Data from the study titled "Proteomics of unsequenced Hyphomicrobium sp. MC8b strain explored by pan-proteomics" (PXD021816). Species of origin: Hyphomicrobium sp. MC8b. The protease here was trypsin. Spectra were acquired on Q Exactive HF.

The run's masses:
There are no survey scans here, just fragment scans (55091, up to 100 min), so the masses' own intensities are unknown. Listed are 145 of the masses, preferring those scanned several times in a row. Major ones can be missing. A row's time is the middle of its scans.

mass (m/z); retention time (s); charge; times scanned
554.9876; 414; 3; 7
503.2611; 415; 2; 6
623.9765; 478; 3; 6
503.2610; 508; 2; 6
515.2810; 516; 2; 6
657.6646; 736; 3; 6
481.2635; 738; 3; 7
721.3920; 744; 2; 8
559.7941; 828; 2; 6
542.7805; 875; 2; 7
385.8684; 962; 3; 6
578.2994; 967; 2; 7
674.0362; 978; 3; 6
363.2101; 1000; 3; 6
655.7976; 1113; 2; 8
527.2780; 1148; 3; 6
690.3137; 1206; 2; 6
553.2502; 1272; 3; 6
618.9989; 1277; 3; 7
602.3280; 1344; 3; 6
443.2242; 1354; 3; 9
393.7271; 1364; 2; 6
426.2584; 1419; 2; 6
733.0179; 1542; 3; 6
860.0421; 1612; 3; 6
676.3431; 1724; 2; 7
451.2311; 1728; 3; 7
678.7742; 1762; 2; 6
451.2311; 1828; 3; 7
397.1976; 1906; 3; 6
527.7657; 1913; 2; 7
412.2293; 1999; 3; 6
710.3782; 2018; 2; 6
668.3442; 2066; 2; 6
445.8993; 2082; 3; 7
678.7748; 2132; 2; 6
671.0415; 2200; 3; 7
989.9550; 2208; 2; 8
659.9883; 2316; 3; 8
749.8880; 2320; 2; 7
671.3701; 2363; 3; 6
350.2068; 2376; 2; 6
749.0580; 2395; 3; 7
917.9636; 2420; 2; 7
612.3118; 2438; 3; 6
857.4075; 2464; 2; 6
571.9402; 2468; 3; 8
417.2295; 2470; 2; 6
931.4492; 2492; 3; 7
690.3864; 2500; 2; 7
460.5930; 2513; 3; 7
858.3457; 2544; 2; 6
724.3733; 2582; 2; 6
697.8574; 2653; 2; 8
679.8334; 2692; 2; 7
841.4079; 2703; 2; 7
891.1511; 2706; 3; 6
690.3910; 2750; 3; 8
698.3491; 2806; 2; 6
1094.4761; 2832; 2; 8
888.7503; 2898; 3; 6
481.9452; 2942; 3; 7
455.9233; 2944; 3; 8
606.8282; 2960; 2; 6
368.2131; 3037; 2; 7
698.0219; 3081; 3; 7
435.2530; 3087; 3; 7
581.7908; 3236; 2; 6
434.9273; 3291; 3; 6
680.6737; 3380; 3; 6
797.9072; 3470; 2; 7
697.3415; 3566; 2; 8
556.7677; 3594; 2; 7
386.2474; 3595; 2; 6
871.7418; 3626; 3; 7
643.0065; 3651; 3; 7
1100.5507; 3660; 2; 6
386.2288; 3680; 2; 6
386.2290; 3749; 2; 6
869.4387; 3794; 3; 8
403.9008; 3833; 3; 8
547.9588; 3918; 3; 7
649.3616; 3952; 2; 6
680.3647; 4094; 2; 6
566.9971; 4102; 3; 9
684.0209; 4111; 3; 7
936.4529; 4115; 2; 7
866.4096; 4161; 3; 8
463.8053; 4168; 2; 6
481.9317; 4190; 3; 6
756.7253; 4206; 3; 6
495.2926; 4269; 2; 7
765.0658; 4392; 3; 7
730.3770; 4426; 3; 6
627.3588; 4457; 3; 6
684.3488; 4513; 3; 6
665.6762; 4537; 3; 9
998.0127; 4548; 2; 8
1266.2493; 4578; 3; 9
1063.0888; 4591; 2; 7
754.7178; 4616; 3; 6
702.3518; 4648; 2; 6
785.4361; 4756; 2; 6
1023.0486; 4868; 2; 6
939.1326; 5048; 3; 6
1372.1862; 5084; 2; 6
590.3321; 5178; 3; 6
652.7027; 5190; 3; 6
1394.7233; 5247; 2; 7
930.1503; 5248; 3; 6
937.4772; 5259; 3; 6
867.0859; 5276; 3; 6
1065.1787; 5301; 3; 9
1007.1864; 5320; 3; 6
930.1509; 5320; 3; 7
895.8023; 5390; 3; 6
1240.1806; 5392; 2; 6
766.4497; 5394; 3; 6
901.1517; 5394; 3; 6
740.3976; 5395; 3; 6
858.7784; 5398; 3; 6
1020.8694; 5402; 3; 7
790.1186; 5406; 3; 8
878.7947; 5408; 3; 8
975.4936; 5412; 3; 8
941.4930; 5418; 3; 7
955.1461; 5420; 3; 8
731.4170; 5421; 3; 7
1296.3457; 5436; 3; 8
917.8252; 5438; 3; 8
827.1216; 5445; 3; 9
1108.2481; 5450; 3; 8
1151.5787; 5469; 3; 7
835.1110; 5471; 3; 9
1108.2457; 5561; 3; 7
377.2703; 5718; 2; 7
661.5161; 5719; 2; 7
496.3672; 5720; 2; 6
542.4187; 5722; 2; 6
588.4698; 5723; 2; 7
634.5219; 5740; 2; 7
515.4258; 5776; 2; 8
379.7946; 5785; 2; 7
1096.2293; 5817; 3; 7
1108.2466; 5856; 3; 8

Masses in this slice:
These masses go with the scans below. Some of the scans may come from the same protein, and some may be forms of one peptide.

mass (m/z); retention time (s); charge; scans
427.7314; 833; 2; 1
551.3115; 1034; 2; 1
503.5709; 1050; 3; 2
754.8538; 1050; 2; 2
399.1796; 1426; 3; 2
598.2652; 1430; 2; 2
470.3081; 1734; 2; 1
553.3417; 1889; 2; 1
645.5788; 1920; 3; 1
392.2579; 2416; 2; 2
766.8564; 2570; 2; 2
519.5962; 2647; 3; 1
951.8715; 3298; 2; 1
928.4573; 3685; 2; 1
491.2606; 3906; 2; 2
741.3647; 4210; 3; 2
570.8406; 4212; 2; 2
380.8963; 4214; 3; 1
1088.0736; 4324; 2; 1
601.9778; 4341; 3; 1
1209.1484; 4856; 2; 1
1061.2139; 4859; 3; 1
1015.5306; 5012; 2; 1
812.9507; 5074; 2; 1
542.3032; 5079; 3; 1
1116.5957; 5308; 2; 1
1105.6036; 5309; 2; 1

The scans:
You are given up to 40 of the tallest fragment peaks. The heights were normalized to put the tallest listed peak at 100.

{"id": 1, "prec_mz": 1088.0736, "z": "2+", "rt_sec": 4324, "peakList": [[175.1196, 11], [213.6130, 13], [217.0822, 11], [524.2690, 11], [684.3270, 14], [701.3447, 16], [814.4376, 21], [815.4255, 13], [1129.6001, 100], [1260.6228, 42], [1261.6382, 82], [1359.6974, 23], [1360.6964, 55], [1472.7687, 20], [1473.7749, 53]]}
Matched peaks: 217.0822 is internal-DT, 684.3270 is b7-NH3, 701.3447 is b7, 814.4376 is b8, 1129.6001 is y11, 1260.6228 is y12, 1359.6974 is b13, 1360.6964 is b13 isotope, 1472.7687 is y14, 1473.7749 is y14 isotope
Peptide: LSDTANVLVMPAFHAASISTK picked at isotope +2 (prob. 0.90)

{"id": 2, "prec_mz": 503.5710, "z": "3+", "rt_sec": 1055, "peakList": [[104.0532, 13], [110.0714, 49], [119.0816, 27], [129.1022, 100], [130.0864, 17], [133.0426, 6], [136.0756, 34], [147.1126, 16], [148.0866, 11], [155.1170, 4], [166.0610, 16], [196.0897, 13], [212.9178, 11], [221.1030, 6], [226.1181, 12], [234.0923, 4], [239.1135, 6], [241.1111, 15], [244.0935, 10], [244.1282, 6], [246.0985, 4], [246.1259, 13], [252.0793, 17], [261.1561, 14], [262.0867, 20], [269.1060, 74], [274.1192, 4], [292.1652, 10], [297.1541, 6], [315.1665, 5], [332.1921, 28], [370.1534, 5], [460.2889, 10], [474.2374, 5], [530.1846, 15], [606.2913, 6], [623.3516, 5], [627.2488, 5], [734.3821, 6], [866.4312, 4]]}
Matched peaks: 104.0532 is imm(M), 110.0714 is imm(H), 129.1022 is y1-H2O, 130.0864 is y1-NH3, 133.0426 is imm(C(cam)), 136.0756 is imm(Y), 147.1126 is y1, 221.1030 is internal-HT-H2O, 234.0923 is internal-TC[Carbamidomethyl]-CO, 239.1135 is internal-HT, 241.1111 is a2, 244.0935 is internal-DQ, 244.1282 is y2-NH3, 246.1259 is internal-C[Carbamidomethyl]L-CO, 261.1561 is y2, 262.0867 is internal-TC[Carbamidomethyl], 269.1060 is b2, 274.1192 is internal-C[Carbamidomethyl]L, 292.1652 is internal-YK, 315.1665 is y3-NH3, 332.1921 is y3, 370.1534 is b3, 460.2889 is y4, 530.1846 is b4, 623.3516 is y5, 734.3821 is y6-NH3, 866.4312 is y7
Peptide: MHTC[Carbamidomethyl]LDQYKANK (prob. 0.99)

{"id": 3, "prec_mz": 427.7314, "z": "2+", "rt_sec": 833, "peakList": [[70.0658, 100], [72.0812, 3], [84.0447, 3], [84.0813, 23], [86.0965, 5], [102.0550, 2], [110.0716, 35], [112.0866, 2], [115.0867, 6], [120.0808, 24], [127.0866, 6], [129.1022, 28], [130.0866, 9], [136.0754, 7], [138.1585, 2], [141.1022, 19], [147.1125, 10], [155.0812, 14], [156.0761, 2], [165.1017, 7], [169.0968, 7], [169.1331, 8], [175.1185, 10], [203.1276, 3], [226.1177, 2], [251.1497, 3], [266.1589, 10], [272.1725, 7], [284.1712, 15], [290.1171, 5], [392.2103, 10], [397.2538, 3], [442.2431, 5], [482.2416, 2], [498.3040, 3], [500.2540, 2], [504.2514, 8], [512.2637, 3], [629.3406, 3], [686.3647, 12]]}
Matched peaks: 70.0658 is imm(P), 84.0813 is imm(K-NH3), 86.0965 is imm(L/I), 110.0716 is imm(H), 127.0866 is internal-PG-CO, 129.1022 is y1-H2O, 130.0866 is y1-NH3, 141.1022 is a2, 147.1125 is y1, 155.0812 is internal-PG, 169.0968 is b2, 226.1177 is b3, 251.1497 is internal-LH, 266.1589 is y2-H2O, 284.1712 is y2, 290.1171 is internal-GMT, 392.2103 is y7++, 397.2538 is y3, 498.3040 is y4, 500.2540 is internal-PGMTL, 629.3406 is y5, 686.3647 is y6
Peptide: APGMTLHK (prob. 0.99)

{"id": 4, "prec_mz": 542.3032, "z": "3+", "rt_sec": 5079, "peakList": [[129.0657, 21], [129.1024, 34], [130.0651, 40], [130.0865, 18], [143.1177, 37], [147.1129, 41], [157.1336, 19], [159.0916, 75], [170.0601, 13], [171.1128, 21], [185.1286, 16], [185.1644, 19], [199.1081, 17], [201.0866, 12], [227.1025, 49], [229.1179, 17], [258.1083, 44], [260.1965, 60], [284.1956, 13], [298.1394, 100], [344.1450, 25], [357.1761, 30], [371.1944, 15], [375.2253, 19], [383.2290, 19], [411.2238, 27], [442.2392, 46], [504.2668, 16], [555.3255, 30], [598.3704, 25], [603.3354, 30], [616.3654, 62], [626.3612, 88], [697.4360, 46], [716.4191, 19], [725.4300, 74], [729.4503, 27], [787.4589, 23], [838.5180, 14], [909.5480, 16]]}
Matched peaks: 129.1024 is y1-H2O, 130.0865 is y1-NH3, 143.1177 is a2, 147.1129 is y1, 159.0916 is imm(W), 171.1128 is b2, 258.1083 is internal-GAE, 260.1965 is y2, 298.1394 is internal-APE, 357.1761 is internal-GAEV, 371.1944 is internal-ELGA, 411.2238 is internal-PEAL, 616.3654 is y6, 729.4503 is y7
Peptide: VAPEALWELGAEVIK (prob. 0.90)

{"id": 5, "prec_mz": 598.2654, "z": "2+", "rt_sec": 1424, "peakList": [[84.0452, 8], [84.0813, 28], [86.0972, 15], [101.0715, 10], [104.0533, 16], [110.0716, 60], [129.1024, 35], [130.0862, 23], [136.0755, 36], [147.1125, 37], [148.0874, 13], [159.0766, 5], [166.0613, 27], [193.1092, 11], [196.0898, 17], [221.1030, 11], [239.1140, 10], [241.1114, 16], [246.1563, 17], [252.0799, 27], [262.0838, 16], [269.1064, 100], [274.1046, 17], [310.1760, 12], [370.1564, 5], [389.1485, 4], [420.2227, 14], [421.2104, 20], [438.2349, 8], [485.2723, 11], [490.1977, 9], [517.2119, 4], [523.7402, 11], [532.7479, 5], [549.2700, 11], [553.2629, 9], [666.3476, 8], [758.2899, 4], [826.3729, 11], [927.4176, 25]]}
Against scan 2, this peptide measures about 313.17 Da lighter. The peaks in common include scan 2's b2, b3 and y1. Moved by the same mass: that scan's y5 to 310.1760 (y2 here), y7 to 553.2629 (y4 here).
Matched peaks: 84.0452 is imm(Q-NH3), 84.0813 is imm(K-NH3), 86.0972 is imm(L/I), 101.0715 is imm(Q), 104.0533 is imm(M), 110.0716 is imm(H), 129.1024 is y1-H2O, 130.0862 is y1-NH3, 136.0755 is imm(Y), 147.1125 is y1, 221.1030 is internal-HT-H2O, 239.1140 is internal-HT, 241.1114 is a2, 262.0838 is internal-TC[Carbamidomethyl], 269.1064 is b2, 310.1760 is y2, 370.1564 is b3, 389.1485 is internal-C[Carbamidomethyl]LD, 420.2227 is y3-H2O, 421.2104 is y3-NH3, 438.2349 is y3, 490.1977 is internal-TC[Carbamidomethyl]LD, 523.7402 is y8-H2O++, 532.7479 is y8++, 553.2629 is y4, 666.3476 is y5, 758.2899 is b6, 826.3729 is y6, 927.4176 is y7
Peptide: MHTC[Carbamidomethyl]LDQYK (prob. 0.99)

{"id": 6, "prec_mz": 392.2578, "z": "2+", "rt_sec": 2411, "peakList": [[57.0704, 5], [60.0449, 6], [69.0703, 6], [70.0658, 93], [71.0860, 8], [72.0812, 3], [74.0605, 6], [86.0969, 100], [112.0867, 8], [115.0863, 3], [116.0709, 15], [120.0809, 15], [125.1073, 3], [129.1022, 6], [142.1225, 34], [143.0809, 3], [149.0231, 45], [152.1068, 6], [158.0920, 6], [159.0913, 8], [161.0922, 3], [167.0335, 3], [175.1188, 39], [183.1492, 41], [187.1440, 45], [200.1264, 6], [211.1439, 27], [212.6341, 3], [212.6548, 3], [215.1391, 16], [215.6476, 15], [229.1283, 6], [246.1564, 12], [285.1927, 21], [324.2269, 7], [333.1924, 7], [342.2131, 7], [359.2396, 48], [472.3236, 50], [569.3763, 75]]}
Matched peaks: 70.0658 is imm(P), 74.0605 is imm(T), 86.0969 is imm(L/I), 112.0867 is imm(R-NH3), 158.0920 is y1-NH3, 175.1188 is y1, 183.1492 is internal-PL-CO, 187.1440 is a2, 211.1439 is internal-PL, 215.1391 is b2, 229.1283 is y2-NH3, 246.1564 is y2, 285.1927 is y5++, 324.2269 is internal-PLL, 342.2131 is y3-NH3, 359.2396 is y3, 472.3236 is y4, 569.3763 is y5
Peptide: ITPLLAR (prob. 0.99)

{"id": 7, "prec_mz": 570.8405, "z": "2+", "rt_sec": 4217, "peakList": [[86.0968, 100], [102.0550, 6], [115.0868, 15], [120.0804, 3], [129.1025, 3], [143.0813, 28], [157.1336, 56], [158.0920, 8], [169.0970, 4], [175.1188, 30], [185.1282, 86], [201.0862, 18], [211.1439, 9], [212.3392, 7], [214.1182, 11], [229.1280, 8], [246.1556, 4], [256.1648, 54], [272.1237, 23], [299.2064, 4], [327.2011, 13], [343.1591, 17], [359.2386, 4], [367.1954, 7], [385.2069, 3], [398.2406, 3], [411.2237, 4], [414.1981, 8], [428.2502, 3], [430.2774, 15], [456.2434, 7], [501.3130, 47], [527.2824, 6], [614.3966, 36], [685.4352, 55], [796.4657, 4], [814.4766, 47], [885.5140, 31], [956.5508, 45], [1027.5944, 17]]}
Matched peaks: 86.0968 is imm(L/I), 102.0550 is imm(E), 115.0868 is internal-AA-CO, 143.0813 is internal-AA, 157.1336 is a2, 158.0920 is y1-NH3, 175.1188 is y1, 185.1282 is b2, 201.0862 is internal-AE, 214.1182 is internal-AAA, 229.1280 is y2-NH3, 246.1556 is y2, 256.1648 is b3, 272.1237 is internal-AAE, 299.2064 is a4, 327.2011 is b4, 343.1591 is internal-AAAE, 359.2386 is y3, 385.2069 is internal-AEAI, 428.2502 is a5, 430.2774 is y4, 456.2434 is b5, 501.3130 is y5, 527.2824 is b6, 614.3966 is y6, 685.4352 is y7, 796.4657 is y8-H2O, 814.4766 is y8, 885.5140 is y9, 956.5508 is y10, 1027.5944 is y11
Peptide: IAAAEAIAALAR (prob. 0.99)

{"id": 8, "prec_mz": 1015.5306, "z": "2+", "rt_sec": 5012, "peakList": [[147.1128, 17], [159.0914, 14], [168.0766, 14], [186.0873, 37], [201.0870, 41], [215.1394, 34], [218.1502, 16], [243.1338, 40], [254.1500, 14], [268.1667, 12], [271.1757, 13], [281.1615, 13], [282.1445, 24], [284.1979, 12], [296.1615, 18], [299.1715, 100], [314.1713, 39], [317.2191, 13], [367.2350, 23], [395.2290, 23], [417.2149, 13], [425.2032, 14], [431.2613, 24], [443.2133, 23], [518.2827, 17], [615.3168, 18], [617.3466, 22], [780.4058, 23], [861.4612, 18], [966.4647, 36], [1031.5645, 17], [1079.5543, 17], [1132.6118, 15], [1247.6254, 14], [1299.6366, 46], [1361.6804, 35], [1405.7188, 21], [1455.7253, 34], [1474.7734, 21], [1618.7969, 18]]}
Matched peaks: 147.1128 is y1, 215.1394 is a2, 243.1338 is b2, 296.1615 is b3-H2O, 314.1713 is b3, 425.2032 is b4-H2O, 443.2133 is b4, 518.2827 is y4, 615.3168 is y11-H2O++, 861.4612 is y7, 1031.5645 is y9, 1132.6118 is y10, 1247.6254 is y11, 1361.6804 is y12, 1474.7734 is y13
Peptide: ELAELLNDTGLTEIEIEK (prob. 0.99)

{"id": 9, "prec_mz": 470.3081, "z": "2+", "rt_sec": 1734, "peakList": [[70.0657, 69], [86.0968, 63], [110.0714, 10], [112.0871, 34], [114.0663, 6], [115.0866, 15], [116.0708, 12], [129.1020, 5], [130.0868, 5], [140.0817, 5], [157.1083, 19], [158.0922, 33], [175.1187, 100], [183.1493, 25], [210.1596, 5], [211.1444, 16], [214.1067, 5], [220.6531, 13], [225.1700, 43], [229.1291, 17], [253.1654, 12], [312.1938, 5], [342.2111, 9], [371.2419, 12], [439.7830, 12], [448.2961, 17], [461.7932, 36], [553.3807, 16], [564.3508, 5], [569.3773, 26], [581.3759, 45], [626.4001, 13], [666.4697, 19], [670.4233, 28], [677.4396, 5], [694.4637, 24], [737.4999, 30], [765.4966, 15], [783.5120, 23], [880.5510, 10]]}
Against scan 6, this peptide measures about 156.10 Da heavier. The peaks in common include scan 6's y1 and y5. Moved by the same mass: scan 6's b2 to 371.2419 (b3 here).
Matched peaks: 70.0657 is imm(P), 86.0968 is imm(L/I), 112.0871 is imm(R-NH3), 157.1083 is y1-H2O, 158.0922 is y1-NH3, 175.1187 is y1, 183.1493 is internal-PL-CO, 211.1444 is internal-PL, 229.1291 is y2-NH3, 253.1654 is b2-NH3, 312.1938 is internal-ITP, 342.2111 is y3-NH3, 371.2419 is b3, 461.7932 is prec-NH3++, 553.3807 is a5, 564.3508 is b5-NH3, 569.3773 is y5, 581.3759 is b5, 666.4697 is a6, 670.4233 is y6, 677.4396 is b6-NH3, 694.4637 is b6, 737.4999 is a7, 765.4966 is b7, 783.5120 is y7
Peptide: RITPLLAR (prob. 0.99)

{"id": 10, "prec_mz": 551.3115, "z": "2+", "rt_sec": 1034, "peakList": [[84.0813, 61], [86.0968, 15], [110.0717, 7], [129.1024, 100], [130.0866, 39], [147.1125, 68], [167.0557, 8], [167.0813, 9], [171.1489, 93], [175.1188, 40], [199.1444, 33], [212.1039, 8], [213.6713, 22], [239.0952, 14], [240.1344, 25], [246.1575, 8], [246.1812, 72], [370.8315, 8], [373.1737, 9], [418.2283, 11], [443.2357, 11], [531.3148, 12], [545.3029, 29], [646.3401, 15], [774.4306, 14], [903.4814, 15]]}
Matched peaks: 84.0813 is imm(K-NH3), 86.0968 is imm(L/I), 129.1024 is y1-H2O, 130.0866 is y1-NH3, 147.1125 is y1, 171.1489 is a2, 199.1444 is b2, 246.1812 is y2, 373.1737 is internal-EKD, 418.2283 is y4, 443.2357 is y8-H2O++, 531.3148 is y5, 646.3401 is y6, 774.4306 is y7, 903.4814 is y8
Peptide: VVEKDIGDVK (prob. 0.99)

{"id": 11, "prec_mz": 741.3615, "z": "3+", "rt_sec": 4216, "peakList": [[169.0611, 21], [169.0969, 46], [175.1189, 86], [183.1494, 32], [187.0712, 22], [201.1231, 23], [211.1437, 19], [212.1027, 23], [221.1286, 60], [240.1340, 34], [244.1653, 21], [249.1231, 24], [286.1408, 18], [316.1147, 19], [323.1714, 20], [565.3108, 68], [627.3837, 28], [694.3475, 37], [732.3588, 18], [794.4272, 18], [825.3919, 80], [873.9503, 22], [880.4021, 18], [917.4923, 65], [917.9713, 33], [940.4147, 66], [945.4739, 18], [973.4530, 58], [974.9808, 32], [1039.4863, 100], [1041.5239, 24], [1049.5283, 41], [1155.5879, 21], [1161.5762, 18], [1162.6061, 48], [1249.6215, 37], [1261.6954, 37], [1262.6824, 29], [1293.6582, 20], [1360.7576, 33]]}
Matched peaks: 169.0611 is internal-EG-H2O, 175.1189 is y1, 183.1494 is internal-PI-CO, 187.0712 is internal-EG, 211.1437 is internal-PI, 212.1027 is internal-NP, 565.3108 is y5, 694.3475 is y6, 825.3919 is y7, 873.9503 is y16++, 940.4147 is y8, 973.4530 is b10, 974.9808 is y18++, 1039.4863 is y9, 1249.6215 is y11
Peptide: AAMDSGVARNPIVDMEGYVAR (prob. 0.90)

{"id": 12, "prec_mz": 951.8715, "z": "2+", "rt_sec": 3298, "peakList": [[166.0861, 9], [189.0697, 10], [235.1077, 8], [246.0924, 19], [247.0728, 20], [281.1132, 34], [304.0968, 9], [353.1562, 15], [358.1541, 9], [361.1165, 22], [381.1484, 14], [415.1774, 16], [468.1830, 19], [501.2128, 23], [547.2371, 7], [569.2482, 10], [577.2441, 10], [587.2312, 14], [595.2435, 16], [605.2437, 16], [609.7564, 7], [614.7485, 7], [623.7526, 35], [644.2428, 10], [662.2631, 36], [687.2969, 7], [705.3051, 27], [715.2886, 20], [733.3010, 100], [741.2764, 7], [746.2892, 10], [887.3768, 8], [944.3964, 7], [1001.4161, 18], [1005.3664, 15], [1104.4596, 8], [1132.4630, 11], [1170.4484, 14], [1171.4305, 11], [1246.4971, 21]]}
Matched peaks: 166.0861 is y1, 189.0697 is internal-GM, 246.0924 is internal-GGM, 247.0728 is internal-MD, 281.1132 is y2, 304.0968 is internal-GMD, 353.1562 is a4, 361.1165 is internal-GGMD, 381.1484 is b4, 468.1830 is b5, 501.2128 is b12++, 577.2441 is a6, 587.2312 is b6-H2O, 595.2435 is b14++, 605.2437 is b6, 614.7485 is b15-H2O++, 623.7526 is b15++, 662.2631 is b7, 705.3051 is a8, 715.2886 is b8-H2O, 733.3010 is b8, 746.2892 is b18++, 887.3768 is b10, 944.3964 is b11, 1001.4161 is b12, 1104.4596 is a13, 1132.4630 is b13, 1170.4484 is y13, 1246.4971 is b15
Peptide: DAGHSHGAPGGGMGGMGGMDF (prob. 0.99)

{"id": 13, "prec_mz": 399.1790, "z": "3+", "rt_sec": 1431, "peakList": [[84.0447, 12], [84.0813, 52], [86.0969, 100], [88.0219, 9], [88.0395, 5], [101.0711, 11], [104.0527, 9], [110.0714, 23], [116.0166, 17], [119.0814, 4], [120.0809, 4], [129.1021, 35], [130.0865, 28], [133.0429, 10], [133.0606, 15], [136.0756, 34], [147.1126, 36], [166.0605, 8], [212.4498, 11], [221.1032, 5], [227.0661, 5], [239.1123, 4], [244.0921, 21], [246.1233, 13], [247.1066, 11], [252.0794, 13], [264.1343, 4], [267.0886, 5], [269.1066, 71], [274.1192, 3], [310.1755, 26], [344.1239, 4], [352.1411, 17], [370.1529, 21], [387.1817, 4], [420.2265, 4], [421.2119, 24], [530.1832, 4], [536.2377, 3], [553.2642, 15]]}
The same neutral mass as scan 5, in a different charge state and at about the same time. Shared peaks include scan 5's b2, b3, y1, y2 and y4.
Matched peaks: 84.0447 is imm(Q-NH3), 84.0813 is imm(K-NH3), 86.0969 is imm(L/I), 88.0395 is imm(D), 101.0711 is imm(Q), 104.0527 is imm(M), 110.0714 is imm(H), 129.1021 is y1-H2O, 130.0865 is y1-NH3, 133.0429 is imm(C(cam)), 136.0756 is imm(Y), 147.1126 is y1, 221.1032 is internal-HT-H2O, 239.1123 is internal-HT, 244.0921 is internal-DQ, 269.1066 is b2, 274.1192 is internal-C[Carbamidomethyl]L, 310.1755 is y2, 352.1411 is b3-H2O, 370.1529 is b3, 420.2265 is y3-H2O, 421.2119 is y3-NH3, 530.1832 is b4, 536.2377 is y4-NH3, 553.2642 is y4
Peptide: MHTC[Carbamidomethyl]LDQYK (prob. 0.99)

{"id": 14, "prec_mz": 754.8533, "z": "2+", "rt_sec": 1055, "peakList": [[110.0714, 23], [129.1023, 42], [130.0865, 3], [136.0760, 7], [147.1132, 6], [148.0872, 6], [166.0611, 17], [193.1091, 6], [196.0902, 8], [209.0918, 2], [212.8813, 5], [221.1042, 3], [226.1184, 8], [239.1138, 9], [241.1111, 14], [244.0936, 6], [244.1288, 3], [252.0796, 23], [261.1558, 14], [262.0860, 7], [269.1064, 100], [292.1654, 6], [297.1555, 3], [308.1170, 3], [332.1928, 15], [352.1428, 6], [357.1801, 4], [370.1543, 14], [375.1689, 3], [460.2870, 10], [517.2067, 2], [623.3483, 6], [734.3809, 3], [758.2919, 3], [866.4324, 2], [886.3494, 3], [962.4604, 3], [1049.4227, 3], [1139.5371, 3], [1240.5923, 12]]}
Same neutral mass as scan 2, in a different charge state and at about the same time. The peaks in common include that scan's b2, b3, y1, y2, y3, y4, y5 and y7.
Matched peaks: 110.0714 is imm(H), 129.1023 is y1-H2O, 130.0865 is y1-NH3, 136.0760 is imm(Y), 147.1132 is y1, 221.1042 is internal-HT-H2O, 239.1138 is internal-HT, 241.1111 is a2, 244.0936 is internal-DQ, 244.1288 is y2-NH3, 261.1558 is y2, 262.0860 is internal-TC[Carbamidomethyl], 269.1064 is b2, 292.1654 is internal-YK, 332.1928 is y3, 352.1428 is b3-H2O, 370.1543 is b3, 375.1689 is internal-TC[Carbamidomethyl]L, 460.2870 is y4, 517.2067 is internal-C[Carbamidomethyl]LDQ, 623.3483 is y5, 734.3809 is y6-NH3, 758.2919 is b6, 866.4324 is y7, 886.3494 is b7, 1049.4227 is b8, 1139.5371 is y9, 1240.5923 is y10
Peptide: MHTC[Carbamidomethyl]LDQYKANK (prob. 0.99)

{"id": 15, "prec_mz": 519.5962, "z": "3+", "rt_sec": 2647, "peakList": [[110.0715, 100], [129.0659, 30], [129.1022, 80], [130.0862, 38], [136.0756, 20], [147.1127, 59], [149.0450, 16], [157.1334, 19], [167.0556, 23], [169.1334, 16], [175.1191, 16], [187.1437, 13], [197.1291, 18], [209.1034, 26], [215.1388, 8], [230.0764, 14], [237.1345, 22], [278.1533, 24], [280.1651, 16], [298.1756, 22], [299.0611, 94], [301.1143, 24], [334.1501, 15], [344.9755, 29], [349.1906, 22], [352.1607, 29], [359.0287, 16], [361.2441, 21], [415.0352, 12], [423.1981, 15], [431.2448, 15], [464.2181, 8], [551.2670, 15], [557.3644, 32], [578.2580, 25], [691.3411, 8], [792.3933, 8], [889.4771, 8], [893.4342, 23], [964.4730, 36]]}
Matched peaks: 110.0715 is imm(H), 129.0659 is b2, 129.1022 is y1-H2O, 130.0862 is y1-NH3, 147.1127 is y1, 278.1533 is y2, 301.1143 is internal-NDA, 349.1906 is y3, 352.1607 is internal-DVH, 423.1981 is internal-DVHA, 464.2181 is y4, 551.2670 is y10++, 578.2580 is y5, 691.3411 is y6, 792.3933 is y7, 893.4342 is y8, 964.4730 is y9
Peptide: GALDVHATTINDAMK (prob. 0.99)

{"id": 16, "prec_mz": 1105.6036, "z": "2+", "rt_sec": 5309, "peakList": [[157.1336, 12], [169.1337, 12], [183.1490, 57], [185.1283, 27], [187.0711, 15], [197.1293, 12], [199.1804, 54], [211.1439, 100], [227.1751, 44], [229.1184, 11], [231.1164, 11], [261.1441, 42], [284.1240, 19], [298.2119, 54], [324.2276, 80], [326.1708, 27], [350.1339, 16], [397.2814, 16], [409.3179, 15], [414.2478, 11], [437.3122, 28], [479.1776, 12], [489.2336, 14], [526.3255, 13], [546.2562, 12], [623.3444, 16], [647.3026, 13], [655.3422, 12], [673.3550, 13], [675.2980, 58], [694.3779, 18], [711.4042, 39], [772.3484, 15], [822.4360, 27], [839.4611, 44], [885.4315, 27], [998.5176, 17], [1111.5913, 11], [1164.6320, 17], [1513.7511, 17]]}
Matched peaks: 157.1336 is a2, 185.1283 is b2, 261.1441 is y2, 284.1240 is internal-GEP, 298.2119 is b3, 324.2276 is internal-PLI, 326.1708 is internal-PVE, 350.1339 is internal-EYG, 397.2814 is b4, 437.3122 is internal-PLII, 479.1776 is internal-EYGE, 489.2336 is internal-PVEY, 526.3255 is b5, 546.2562 is internal-PVEYG, 623.3444 is b6-NH3, 675.2980 is internal-PVEYGE, 694.3779 is b7-NH3, 711.4042 is b7, 822.4360 is b8-NH3, 839.4611 is b8, 1164.6320 is b11, 1513.7511 is b14
Peptide: AILVENAQPVEYGEPLIIIE (prob. 0.90)

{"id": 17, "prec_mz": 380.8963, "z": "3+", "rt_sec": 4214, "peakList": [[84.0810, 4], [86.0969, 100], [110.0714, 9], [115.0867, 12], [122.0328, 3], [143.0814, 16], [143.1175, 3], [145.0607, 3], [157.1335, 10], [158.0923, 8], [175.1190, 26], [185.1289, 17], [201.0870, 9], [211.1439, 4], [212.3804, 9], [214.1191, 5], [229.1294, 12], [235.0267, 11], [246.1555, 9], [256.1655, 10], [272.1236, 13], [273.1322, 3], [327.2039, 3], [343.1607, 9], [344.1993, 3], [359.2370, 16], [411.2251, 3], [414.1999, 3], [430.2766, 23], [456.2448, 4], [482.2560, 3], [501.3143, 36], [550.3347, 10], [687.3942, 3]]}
The same neutral mass as scan 7, at another charge and at about the same time. Shared peaks include that scan's b3, b4, b5, y1, y2, y3, y4 and y5.
Matched peaks: 86.0969 is imm(L/I), 115.0867 is internal-AA-CO, 143.0814 is internal-AA, 157.1335 is a2, 158.0923 is y1-NH3, 175.1190 is y1, 185.1289 is b2, 201.0870 is internal-AE, 214.1191 is internal-AAA, 229.1294 is y2-NH3, 246.1555 is y2, 256.1655 is b3, 272.1236 is internal-AAE, 327.2039 is b4, 343.1607 is internal-AAAE, 359.2370 is y3, 430.2766 is y4, 456.2448 is b5, 501.3143 is y5
Peptide: IAAAEAIAALAR (prob. 0.99)

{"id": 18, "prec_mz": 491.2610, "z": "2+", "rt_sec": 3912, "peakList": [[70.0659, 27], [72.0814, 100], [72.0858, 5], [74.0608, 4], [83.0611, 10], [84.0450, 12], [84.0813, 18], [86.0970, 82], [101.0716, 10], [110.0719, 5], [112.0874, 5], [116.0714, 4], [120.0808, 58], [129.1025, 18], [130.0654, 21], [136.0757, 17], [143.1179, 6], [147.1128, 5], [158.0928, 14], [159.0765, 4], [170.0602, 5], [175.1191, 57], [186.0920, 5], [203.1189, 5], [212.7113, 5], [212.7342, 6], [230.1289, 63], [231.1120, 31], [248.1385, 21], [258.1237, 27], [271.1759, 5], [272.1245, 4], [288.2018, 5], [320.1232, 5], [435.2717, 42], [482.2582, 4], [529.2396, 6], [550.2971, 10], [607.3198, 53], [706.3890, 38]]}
Matched peaks: 72.0814 is imm(V), 84.0450 is imm(Q-NH3), 86.0970 is imm(L/I), 101.0716 is a1, 112.0874 is imm(R-NH3), 120.0808 is imm(F), 158.0928 is y1-NH3, 175.1191 is y1, 248.1385 is a2, 258.1237 is b2-H2O, 271.1759 is y2-NH3, 272.1245 is internal-VGD, 288.2018 is y2, 320.1232 is internal-GDF, 435.2717 is y3, 482.2582 is prec-H2O++, 529.2396 is b5-H2O, 550.2971 is y4, 607.3198 is y5, 706.3890 is y6
Peptide: QFVGDFLR (prob. 0.98)

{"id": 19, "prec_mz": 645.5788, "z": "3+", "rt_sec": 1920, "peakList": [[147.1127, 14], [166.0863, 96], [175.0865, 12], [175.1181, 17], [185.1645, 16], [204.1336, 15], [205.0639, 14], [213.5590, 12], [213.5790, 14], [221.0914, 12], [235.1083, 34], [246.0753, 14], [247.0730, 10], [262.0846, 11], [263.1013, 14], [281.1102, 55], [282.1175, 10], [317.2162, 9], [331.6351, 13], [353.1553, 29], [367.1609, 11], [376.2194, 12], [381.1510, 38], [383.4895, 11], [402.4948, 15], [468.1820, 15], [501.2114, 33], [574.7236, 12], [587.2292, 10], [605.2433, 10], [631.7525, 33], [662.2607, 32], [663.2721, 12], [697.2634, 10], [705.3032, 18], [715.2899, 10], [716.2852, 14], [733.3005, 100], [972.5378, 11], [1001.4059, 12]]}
Matched peaks: 166.0863 is y1, 205.0639 is internal-GM[Oxidation], 247.0730 is internal-MD, 262.0846 is internal-GGM[Oxidation], 263.1013 is y2-H2O, 281.1102 is y2, 282.1175 is internal-GHS, 331.6351 is b7++, 353.1553 is a4, 367.1609 is b8++, 381.1510 is b4, 468.1820 is b5, 501.2114 is b12++, 574.7236 is b13++, 587.2292 is b6-H2O, 605.2433 is b6, 631.7525 is b15++, 662.2607 is b7, 705.3032 is a8, 715.2899 is b8-H2O, 733.3005 is b8, 1001.4059 is b12
Peptide: DAGHSHGAPGGGM[Oxidation]GGM[Oxidation]GGMDF (prob. 0.50) or DAGHSHGAPGGGM[Oxidation]GGMGGM[Oxidation]DF (prob. 0.45)
The fragments leave the site open.

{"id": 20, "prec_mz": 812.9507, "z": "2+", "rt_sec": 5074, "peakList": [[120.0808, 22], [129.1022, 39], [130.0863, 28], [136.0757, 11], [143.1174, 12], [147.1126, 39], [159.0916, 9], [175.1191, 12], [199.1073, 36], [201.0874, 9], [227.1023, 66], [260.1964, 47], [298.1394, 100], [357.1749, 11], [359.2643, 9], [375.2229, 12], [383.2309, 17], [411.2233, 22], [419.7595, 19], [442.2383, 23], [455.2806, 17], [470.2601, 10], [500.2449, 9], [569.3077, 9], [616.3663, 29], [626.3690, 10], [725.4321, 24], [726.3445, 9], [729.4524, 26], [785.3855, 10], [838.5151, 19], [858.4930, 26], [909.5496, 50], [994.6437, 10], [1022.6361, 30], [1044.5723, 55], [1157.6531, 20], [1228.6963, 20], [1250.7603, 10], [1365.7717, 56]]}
Same neutral mass as scan 4, in a different charge state and at about the same time. Recurring here: that scan's y1, y2, y6 and y7.
Matched peaks: 129.1022 is y1-H2O, 130.0863 is y1-NH3, 143.1174 is a2, 147.1126 is y1, 159.0916 is imm(W), 260.1964 is y2, 298.1394 is internal-APE, 357.1749 is internal-GAEV, 359.2643 is y3, 411.2233 is internal-PEAL, 616.3663 is y6, 726.3445 is internal-PEALWE, 729.4524 is y7, 858.4930 is y8, 1044.5723 is y9, 1157.6531 is y10, 1228.6963 is y11
Peptide: VAPEALWELGAEVIK (prob. 0.99)

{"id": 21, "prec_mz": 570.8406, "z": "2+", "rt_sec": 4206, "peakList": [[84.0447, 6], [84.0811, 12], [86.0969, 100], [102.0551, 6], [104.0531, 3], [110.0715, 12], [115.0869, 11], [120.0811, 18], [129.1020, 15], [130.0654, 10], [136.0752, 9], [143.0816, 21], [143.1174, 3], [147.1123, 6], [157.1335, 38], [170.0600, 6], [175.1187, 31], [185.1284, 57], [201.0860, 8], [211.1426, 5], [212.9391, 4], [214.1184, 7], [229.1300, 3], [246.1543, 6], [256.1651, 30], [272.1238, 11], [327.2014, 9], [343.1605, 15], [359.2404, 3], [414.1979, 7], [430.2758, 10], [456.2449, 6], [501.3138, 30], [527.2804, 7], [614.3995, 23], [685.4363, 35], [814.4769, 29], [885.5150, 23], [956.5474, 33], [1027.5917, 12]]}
Same precursor as scan 7 and at about the same time. Shared peaks include that scan's y4, y5, y6, y7, y8, y9, y10 and y11.
Matched peaks: 84.0447 is imm(E-H2O), 86.0969 is imm(L/I), 102.0551 is imm(E), 115.0869 is internal-AA-CO, 143.0816 is internal-AA, 157.1335 is a2, 175.1187 is y1, 185.1284 is b2, 201.0860 is internal-AE, 214.1184 is internal-AAA, 229.1300 is y2-NH3, 246.1543 is y2, 256.1651 is b3, 272.1238 is internal-AAE, 327.2014 is b4, 343.1605 is internal-AAAE, 359.2404 is y3, 430.2758 is y4, 456.2449 is b5, 501.3138 is y5, 527.2804 is b6, 614.3995 is y6, 685.4363 is y7, 814.4769 is y8, 885.5150 is y9, 956.5474 is y10, 1027.5917 is y11
Peptide: IAAAEAIAALAR (prob. 0.99)

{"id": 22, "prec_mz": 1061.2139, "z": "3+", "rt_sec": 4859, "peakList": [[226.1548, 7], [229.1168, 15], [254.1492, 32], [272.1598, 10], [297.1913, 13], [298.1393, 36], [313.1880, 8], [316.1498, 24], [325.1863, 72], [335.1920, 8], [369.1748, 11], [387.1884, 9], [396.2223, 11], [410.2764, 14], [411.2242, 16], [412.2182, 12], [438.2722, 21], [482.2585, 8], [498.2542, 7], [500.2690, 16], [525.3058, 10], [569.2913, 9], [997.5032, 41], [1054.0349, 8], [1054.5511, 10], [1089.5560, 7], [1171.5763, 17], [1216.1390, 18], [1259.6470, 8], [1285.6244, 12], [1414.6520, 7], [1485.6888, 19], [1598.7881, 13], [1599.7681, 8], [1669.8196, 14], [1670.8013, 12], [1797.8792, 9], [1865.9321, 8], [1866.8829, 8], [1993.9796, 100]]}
Matched peaks: 229.1168 is b2, 254.1492 is internal-SLA-H2O, 272.1598 is internal-SLA, 298.1393 is b3-H2O, 316.1498 is b3, 335.1920 is y3, 411.2242 is b4-H2O, 482.2585 is b5-H2O, 498.2542 is y4, 500.2690 is b5, 569.2913 is y5, 1171.5763 is y10, 1285.6244 is y11, 1414.6520 is y12, 1485.6888 is y13, 1598.7881 is y14, 1669.8196 is y15
Peptide: DLSLAYSP[Oxidation]GVAIPVLAIAENPRDAYAYTSK (prob. 0.20) or DLSLAYSPGVAIP[Oxidation]VLAIAENPRDAYAYTSK (prob. 0.20)
The fragments leave the site open.

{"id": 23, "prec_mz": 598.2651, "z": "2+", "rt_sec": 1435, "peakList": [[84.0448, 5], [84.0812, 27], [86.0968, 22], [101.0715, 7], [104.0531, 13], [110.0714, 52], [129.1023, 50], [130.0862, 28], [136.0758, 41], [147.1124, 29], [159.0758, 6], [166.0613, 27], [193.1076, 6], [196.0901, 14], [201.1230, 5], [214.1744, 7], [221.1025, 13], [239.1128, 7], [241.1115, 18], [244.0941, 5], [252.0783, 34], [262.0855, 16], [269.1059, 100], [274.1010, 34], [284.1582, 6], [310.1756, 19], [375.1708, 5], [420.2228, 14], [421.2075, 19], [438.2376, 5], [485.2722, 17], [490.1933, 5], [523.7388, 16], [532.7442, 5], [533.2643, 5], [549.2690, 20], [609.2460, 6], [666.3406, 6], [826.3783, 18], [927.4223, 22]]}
Same neutral mass as scan 13, in a different charge state and at about the same time. Shared peaks include scan 13's b2, y1 and y2.
Matched peaks: 84.0448 is imm(Q-NH3), 84.0812 is imm(K-NH3), 86.0968 is imm(L/I), 101.0715 is imm(Q), 104.0531 is imm(M), 110.0714 is imm(H), 129.1023 is y1-H2O, 130.0862 is y1-NH3, 136.0758 is imm(Y), 147.1124 is y1, 221.1025 is internal-HT-H2O, 239.1128 is internal-HT, 241.1115 is a2, 244.0941 is internal-DQ, 262.0855 is internal-TC[Carbamidomethyl], 269.1059 is b2, 310.1756 is y2, 375.1708 is internal-TC[Carbamidomethyl]L, 420.2228 is y3-H2O, 421.2075 is y3-NH3, 438.2376 is y3, 490.1933 is internal-TC[Carbamidomethyl]LD, 523.7388 is y8-H2O++, 532.7442 is y8++, 666.3406 is y5, 826.3783 is y6, 927.4223 is y7
Peptide: MHTC[Carbamidomethyl]LDQYK (prob. 0.99)

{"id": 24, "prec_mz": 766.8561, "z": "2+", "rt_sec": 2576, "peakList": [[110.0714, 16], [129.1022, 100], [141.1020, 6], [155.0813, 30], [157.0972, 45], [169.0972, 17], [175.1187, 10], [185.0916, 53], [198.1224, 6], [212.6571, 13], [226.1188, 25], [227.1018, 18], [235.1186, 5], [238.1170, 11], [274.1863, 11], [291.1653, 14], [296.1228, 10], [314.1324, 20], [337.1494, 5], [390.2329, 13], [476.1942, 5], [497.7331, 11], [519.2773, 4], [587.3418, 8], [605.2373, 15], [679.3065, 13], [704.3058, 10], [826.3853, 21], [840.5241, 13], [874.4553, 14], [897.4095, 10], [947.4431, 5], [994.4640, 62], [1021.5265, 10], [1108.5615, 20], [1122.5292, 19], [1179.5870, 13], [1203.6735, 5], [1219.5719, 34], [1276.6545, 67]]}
Matched peaks: 129.1022 is y1-H2O, 141.1020 is internal-AP-CO, 155.0813 is internal-PG, 157.0972 is a2, 169.0972 is internal-AP, 185.0916 is b2, 226.1188 is internal-PGA, 227.1018 is internal-PE, 291.1653 is y3, 296.1228 is b3-H2O, 314.1324 is b3, 390.2329 is y4, 476.1942 is internal-PAFC[Carbamidomethyl], 497.7331 is y9++, 519.2773 is y5, 605.2373 is internal-PAFC[Carbamidomethyl]E, 679.3065 is y6, 704.3058 is internal-PAFC[Carbamidomethyl]EV, 897.4095 is y8, 994.4640 is y9, 1122.5292 is y11, 1219.5719 is y12
Peptide: SPEPGAPAFC[Carbamidomethyl]EVGSK (prob. 0.99)

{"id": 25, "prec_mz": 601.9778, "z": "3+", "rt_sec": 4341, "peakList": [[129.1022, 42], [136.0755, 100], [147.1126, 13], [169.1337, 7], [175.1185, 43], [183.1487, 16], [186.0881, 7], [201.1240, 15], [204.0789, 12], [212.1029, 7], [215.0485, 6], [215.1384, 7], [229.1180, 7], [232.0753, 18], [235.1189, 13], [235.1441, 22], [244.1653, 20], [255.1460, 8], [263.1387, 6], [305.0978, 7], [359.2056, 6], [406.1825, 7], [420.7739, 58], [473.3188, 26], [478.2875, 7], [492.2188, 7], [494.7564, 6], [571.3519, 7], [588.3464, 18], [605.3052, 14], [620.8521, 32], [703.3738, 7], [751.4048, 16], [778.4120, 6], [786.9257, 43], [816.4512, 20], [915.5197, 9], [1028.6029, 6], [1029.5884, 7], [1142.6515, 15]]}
Matched peaks: 175.1185 is y1, 204.0789 is a2, 232.0753 is b2, 255.1460 is y2-NH3, 359.2056 is y3, 420.7739 is y7++, 478.2875 is y8++, 571.3519 is y5, 620.8521 is y11++, 751.4048 is y13++, 778.4120 is y14-NH3++, 786.9257 is y14++
Peptide: AC[Carbamidomethyl]ANFGLDDLRLVSPR (prob. 0.99)

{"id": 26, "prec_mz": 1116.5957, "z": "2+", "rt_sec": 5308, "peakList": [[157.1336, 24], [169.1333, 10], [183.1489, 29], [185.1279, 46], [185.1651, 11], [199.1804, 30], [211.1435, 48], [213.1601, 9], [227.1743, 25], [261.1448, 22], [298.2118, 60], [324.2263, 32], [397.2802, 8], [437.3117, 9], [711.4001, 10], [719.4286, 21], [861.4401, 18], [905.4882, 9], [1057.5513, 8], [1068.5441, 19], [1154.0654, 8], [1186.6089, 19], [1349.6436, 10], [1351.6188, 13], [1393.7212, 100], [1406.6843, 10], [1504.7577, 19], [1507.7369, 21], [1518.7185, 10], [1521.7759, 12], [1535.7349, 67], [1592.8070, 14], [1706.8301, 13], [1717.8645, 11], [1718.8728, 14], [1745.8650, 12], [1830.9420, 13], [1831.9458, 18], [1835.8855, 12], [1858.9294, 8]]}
Compared with scan 16, the neutral mass is about 21.98 Da heavier. The peaks in common include that scan's b2, b3, b4, b7 and y2. Shifted by that mass: scan 16's b11 to 1186.6089, b14 to 1535.7349.
Matched peaks: 157.1336 is a2, 183.1489 is internal-PL-CO, 185.1279 is b2, 185.1651 is internal-LV-CO, 199.1804 is internal-IL-CO, 211.1435 is internal-PL, 213.1601 is internal-LV, 227.1743 is internal-IL, 261.1448 is y2, 298.2118 is b3, 324.2263 is internal-PLI, 397.2802 is b4, 437.3117 is internal-PLII, 711.4001 is b7, 1186.6089 is b11, 1393.7212 is y12, 1406.6843 is b13, 1504.7577 is y13-NH3, 1507.7369 is a14, 1518.7185 is b14-NH3, 1521.7759 is y13, 1535.7349 is b14, 1592.8070 is y14, 1706.8301 is y15, 1717.8645 is a16, 1718.8728 is a16 isotope, 1745.8650 is b16, 1835.8855 is y16, 1858.9294 is b17
Peptide: AILVENAQPVEYGEPLIIIE plus a sodium ion in place of a proton (+21.982 Da), site not determined (prob. 0.90)

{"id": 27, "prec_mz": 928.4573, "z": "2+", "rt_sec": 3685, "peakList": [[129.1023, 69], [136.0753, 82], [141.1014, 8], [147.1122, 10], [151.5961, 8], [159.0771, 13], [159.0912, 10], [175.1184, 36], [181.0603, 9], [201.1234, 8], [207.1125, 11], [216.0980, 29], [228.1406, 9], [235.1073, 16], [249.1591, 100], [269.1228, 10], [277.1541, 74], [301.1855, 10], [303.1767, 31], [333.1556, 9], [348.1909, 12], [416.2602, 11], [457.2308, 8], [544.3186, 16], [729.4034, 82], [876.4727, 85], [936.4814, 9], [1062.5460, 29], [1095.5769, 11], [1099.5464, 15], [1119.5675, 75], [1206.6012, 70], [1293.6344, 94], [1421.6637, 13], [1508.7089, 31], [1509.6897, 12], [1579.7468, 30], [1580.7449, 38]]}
Matched peaks: 136.0753 is imm(Y), 159.0771 is internal-AS, 159.0912 is imm(W), 175.1184 is y1, 207.1125 is internal-YA-CO, 216.0980 is internal-SQ, 235.1073 is internal-YA, 249.1591 is a2, 277.1541 is b2, 303.1767 is y2, 333.1556 is internal-FGQ, 348.1909 is b3, 416.2602 is y3, 544.3186 is y4, 729.4034 is y6, 876.4727 is y7, 1062.5460 is y8, 1119.5675 is y9, 1206.6012 is y10, 1293.6344 is y11, 1508.7089 is y13, 1579.7468 is y14, 1580.7449 is y14 isotope
Peptide: IYASQSSGWFGQQIQR (prob. 0.99)

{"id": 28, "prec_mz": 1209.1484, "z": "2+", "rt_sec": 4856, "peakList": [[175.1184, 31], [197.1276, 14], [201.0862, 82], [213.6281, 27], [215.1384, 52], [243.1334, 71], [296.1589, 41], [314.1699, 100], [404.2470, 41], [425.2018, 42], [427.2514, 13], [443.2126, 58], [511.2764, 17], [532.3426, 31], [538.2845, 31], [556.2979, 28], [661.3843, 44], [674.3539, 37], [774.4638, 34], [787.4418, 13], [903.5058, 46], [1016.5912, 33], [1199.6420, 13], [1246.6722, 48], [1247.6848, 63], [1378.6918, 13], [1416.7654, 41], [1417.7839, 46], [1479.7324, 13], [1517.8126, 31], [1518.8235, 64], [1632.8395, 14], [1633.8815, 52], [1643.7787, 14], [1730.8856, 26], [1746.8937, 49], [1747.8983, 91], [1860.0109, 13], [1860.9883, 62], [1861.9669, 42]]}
Matched peaks: 201.0862 is internal-AE, 215.1384 is a2, 243.1334 is b2, 296.1589 is b3-H2O, 314.1699 is b3, 404.2470 is y4, 425.2018 is b4-H2O, 427.2514 is internal-LAEL, 443.2126 is b4, 532.3426 is y5, 538.2845 is b5-H2O, 556.2979 is b5, 661.3843 is y6, 774.4638 is y7, 903.5058 is y8, 1016.5912 is y9, 1199.6420 is prec-NH3++, 1246.6722 is y11, 1247.6848 is y11 isotope, 1416.7654 is y13, 1517.8126 is y14, 1518.8235 is y14 isotope, 1632.8395 is y15, 1746.8937 is y16, 1747.8983 is y16 isotope, 1860.0109 is y17
Peptide: ELAELLNDTGLTEIEIEKSGLK picked at isotope +2 (prob. 0.90) or ELAELLN[Deamidated]DTGLTEIEIEKSGLK picked at isotope +1 (prob. 0.10)
The 1 Da shift has two readings: isotope or deamidation.

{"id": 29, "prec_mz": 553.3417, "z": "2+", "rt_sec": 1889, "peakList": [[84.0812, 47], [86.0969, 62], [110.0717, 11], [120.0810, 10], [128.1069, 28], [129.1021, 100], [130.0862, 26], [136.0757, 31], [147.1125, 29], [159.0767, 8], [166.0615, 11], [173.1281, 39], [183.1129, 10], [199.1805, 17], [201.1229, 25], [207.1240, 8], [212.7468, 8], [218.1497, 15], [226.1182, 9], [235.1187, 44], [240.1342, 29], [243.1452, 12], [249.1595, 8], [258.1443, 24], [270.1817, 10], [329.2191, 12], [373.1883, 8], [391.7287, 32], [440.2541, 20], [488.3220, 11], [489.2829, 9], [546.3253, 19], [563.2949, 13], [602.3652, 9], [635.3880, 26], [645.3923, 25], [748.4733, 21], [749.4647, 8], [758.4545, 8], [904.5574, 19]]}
Matched peaks: 84.0812 is imm(K-NH3), 86.0969 is imm(L/I), 110.0717 is imm(H), 129.1021 is y1-H2O, 130.0862 is y1-NH3, 147.1125 is y1, 199.1805 is a2, 201.1229 is y2-NH3, 218.1497 is y2, 391.7287 is y8++, 440.2541 is y9++, 546.3253 is y6, 563.2949 is internal-PHVSAA, 645.3923 is y7
Peptide: LLPHVSAAVAK (prob. 0.90)
Likely also present: VTGVIFNKVK, charge 2, m/z 552.84; its peaks: 258.1443 is b3, 488.3220 is y4, 635.3880 is y5, 748.4733 is y6, 904.5574 is y8

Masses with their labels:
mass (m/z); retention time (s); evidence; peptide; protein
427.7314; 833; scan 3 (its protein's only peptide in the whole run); APGMTLHK; Cytochrome c oxidase subunit 1 (A0A1I7NQF2) (rests on one peptide)
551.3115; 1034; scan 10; VVEKDIGDVK; Allosteric NADP-dependent malic enzyme (A0A1I7NTR5)
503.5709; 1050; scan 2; MHTC[Carbamidomethyl]LDQYKANK; Uncharacterized protein (N0BED5)
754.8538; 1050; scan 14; MHTC[Carbamidomethyl]LDQYKANK; Uncharacterized protein (N0BED5)
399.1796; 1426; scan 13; MHTC[Carbamidomethyl]LDQYK; Uncharacterized protein (N0BED5)
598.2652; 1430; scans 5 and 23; MHTC[Carbamidomethyl]LDQYK; Uncharacterized protein (N0BED5)
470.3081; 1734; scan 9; RITPLLAR; Outer membrane protein OmpA (A0A1I7NQ16)
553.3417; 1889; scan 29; LLPHVSAAVAK; Allosteric NADP-dependent malic enzyme (A0A1I7NTR5)
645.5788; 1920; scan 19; DAGHSHGAPGGGM[Oxidation]GGM[Oxidation]GGMDF (site uncertain); -
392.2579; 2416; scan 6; ITPLLAR; Outer membrane protein OmpA (A0A1I7NQ16)
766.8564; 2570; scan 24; SPEPGAPAFC[Carbamidomethyl]EVGSK; Biotin carboxyl carrier protein of acetyl-CoA carboxylase (N0B159)
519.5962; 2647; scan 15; GALDVHATTINDAMK; Allosteric NADP-dependent malic enzyme (A0A1I7NTR5)
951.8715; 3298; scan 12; DAGHSHGAPGGGMGGMGGMDF; -
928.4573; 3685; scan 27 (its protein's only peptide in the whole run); IYASQSSGWFGQQIQR; BNR/Asp-box repeat-containing protein (A0A1I7NWU5) (rests on one peptide)
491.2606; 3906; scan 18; QFVGDFLR; -
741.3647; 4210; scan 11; AAMDSGVARNPIVDMEGYVAR; Allosteric NADP-dependent malic enzyme (A0A1I7NTR5)
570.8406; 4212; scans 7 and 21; IAAAEAIAALAR; Allosteric NADP-dependent malic enzyme (A0A1I7NTR5)
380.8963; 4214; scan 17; IAAAEAIAALAR; Allosteric NADP-dependent malic enzyme (A0A1I7NTR5)
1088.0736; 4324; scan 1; LSDTANVLVMPAFHAASISTK picked at isotope +2; Allosteric NADP-dependent malic enzyme (A0A1I7NTR5)
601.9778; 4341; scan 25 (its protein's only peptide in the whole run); AC[Carbamidomethyl]ANFGLDDLRLVSPR; tRNA/rRNA methyltransferase (A0A1I7N374) (rests on one peptide)
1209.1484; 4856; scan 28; ELAELLNDTGLTEIEIEKSGLK picked at isotope +2; Biotin carboxyl carrier protein of acetyl-CoA carboxylase (N0B159)
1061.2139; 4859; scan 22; DLSLAYSP[Oxidation]GVAIPVLAIAENPRDAYAYTSK (only a guess); Allosteric NADP-dependent malic enzyme (A0A1I7NTR5), if the peptide is right
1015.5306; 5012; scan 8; ELAELLNDTGLTEIEIEK; Biotin carboxyl carrier protein of acetyl-CoA carboxylase (N0B159)
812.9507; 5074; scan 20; VAPEALWELGAEVIK; glmM
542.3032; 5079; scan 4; VAPEALWELGAEVIK; glmM
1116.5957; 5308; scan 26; AILVENAQPVEYGEPLIIIE + a sodium ion in place of a proton (+21.982 Da) (site open); Biotin carboxyl carrier protein of acetyl-CoA carboxylase (N0B159)
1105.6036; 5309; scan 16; AILVENAQPVEYGEPLIIIE; Biotin carboxyl carrier protein of acetyl-CoA carboxylase (N0B159)

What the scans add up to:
- Scans 1, 7, 10, 11, 15, 17, 21 and 29: 6 peptides of Allosteric NADP-dependent malic enzyme (SAMN04488557_3471, A0A1I7NTR5, Hyphomicrobium facile). These scans cover residues 198-207, 347-373, 405-436 and 701-721 of its 769 residues. Scan 22 may belong here too.
- Scans 2, 5, 13, 14 and 23: 2 peptides of Uncharacterized protein (HYPDE_33988, N0BED5, Hyphomicrobium denitrificans). These scans cover residues 100-111 of its 138 residues.
- Scans 6 and 9: 2 peptides of Outer membrane protein OmpA (SAMN04488557_2731, A0A1I7NQ16, Hyphomicrobium facile). These scans cover residues 562-569 of its 582 residues.
- Scans 8, 16, 24, 26 and 28: 4 peptides of Biotin carboxyl carrier protein of acetyl-CoA carboxylase (HYPDE_27673, N0B159, Hyphomicrobium denitrificans). These scans cover residues 20-41, 101-115 and 144-163 of its 163 residues.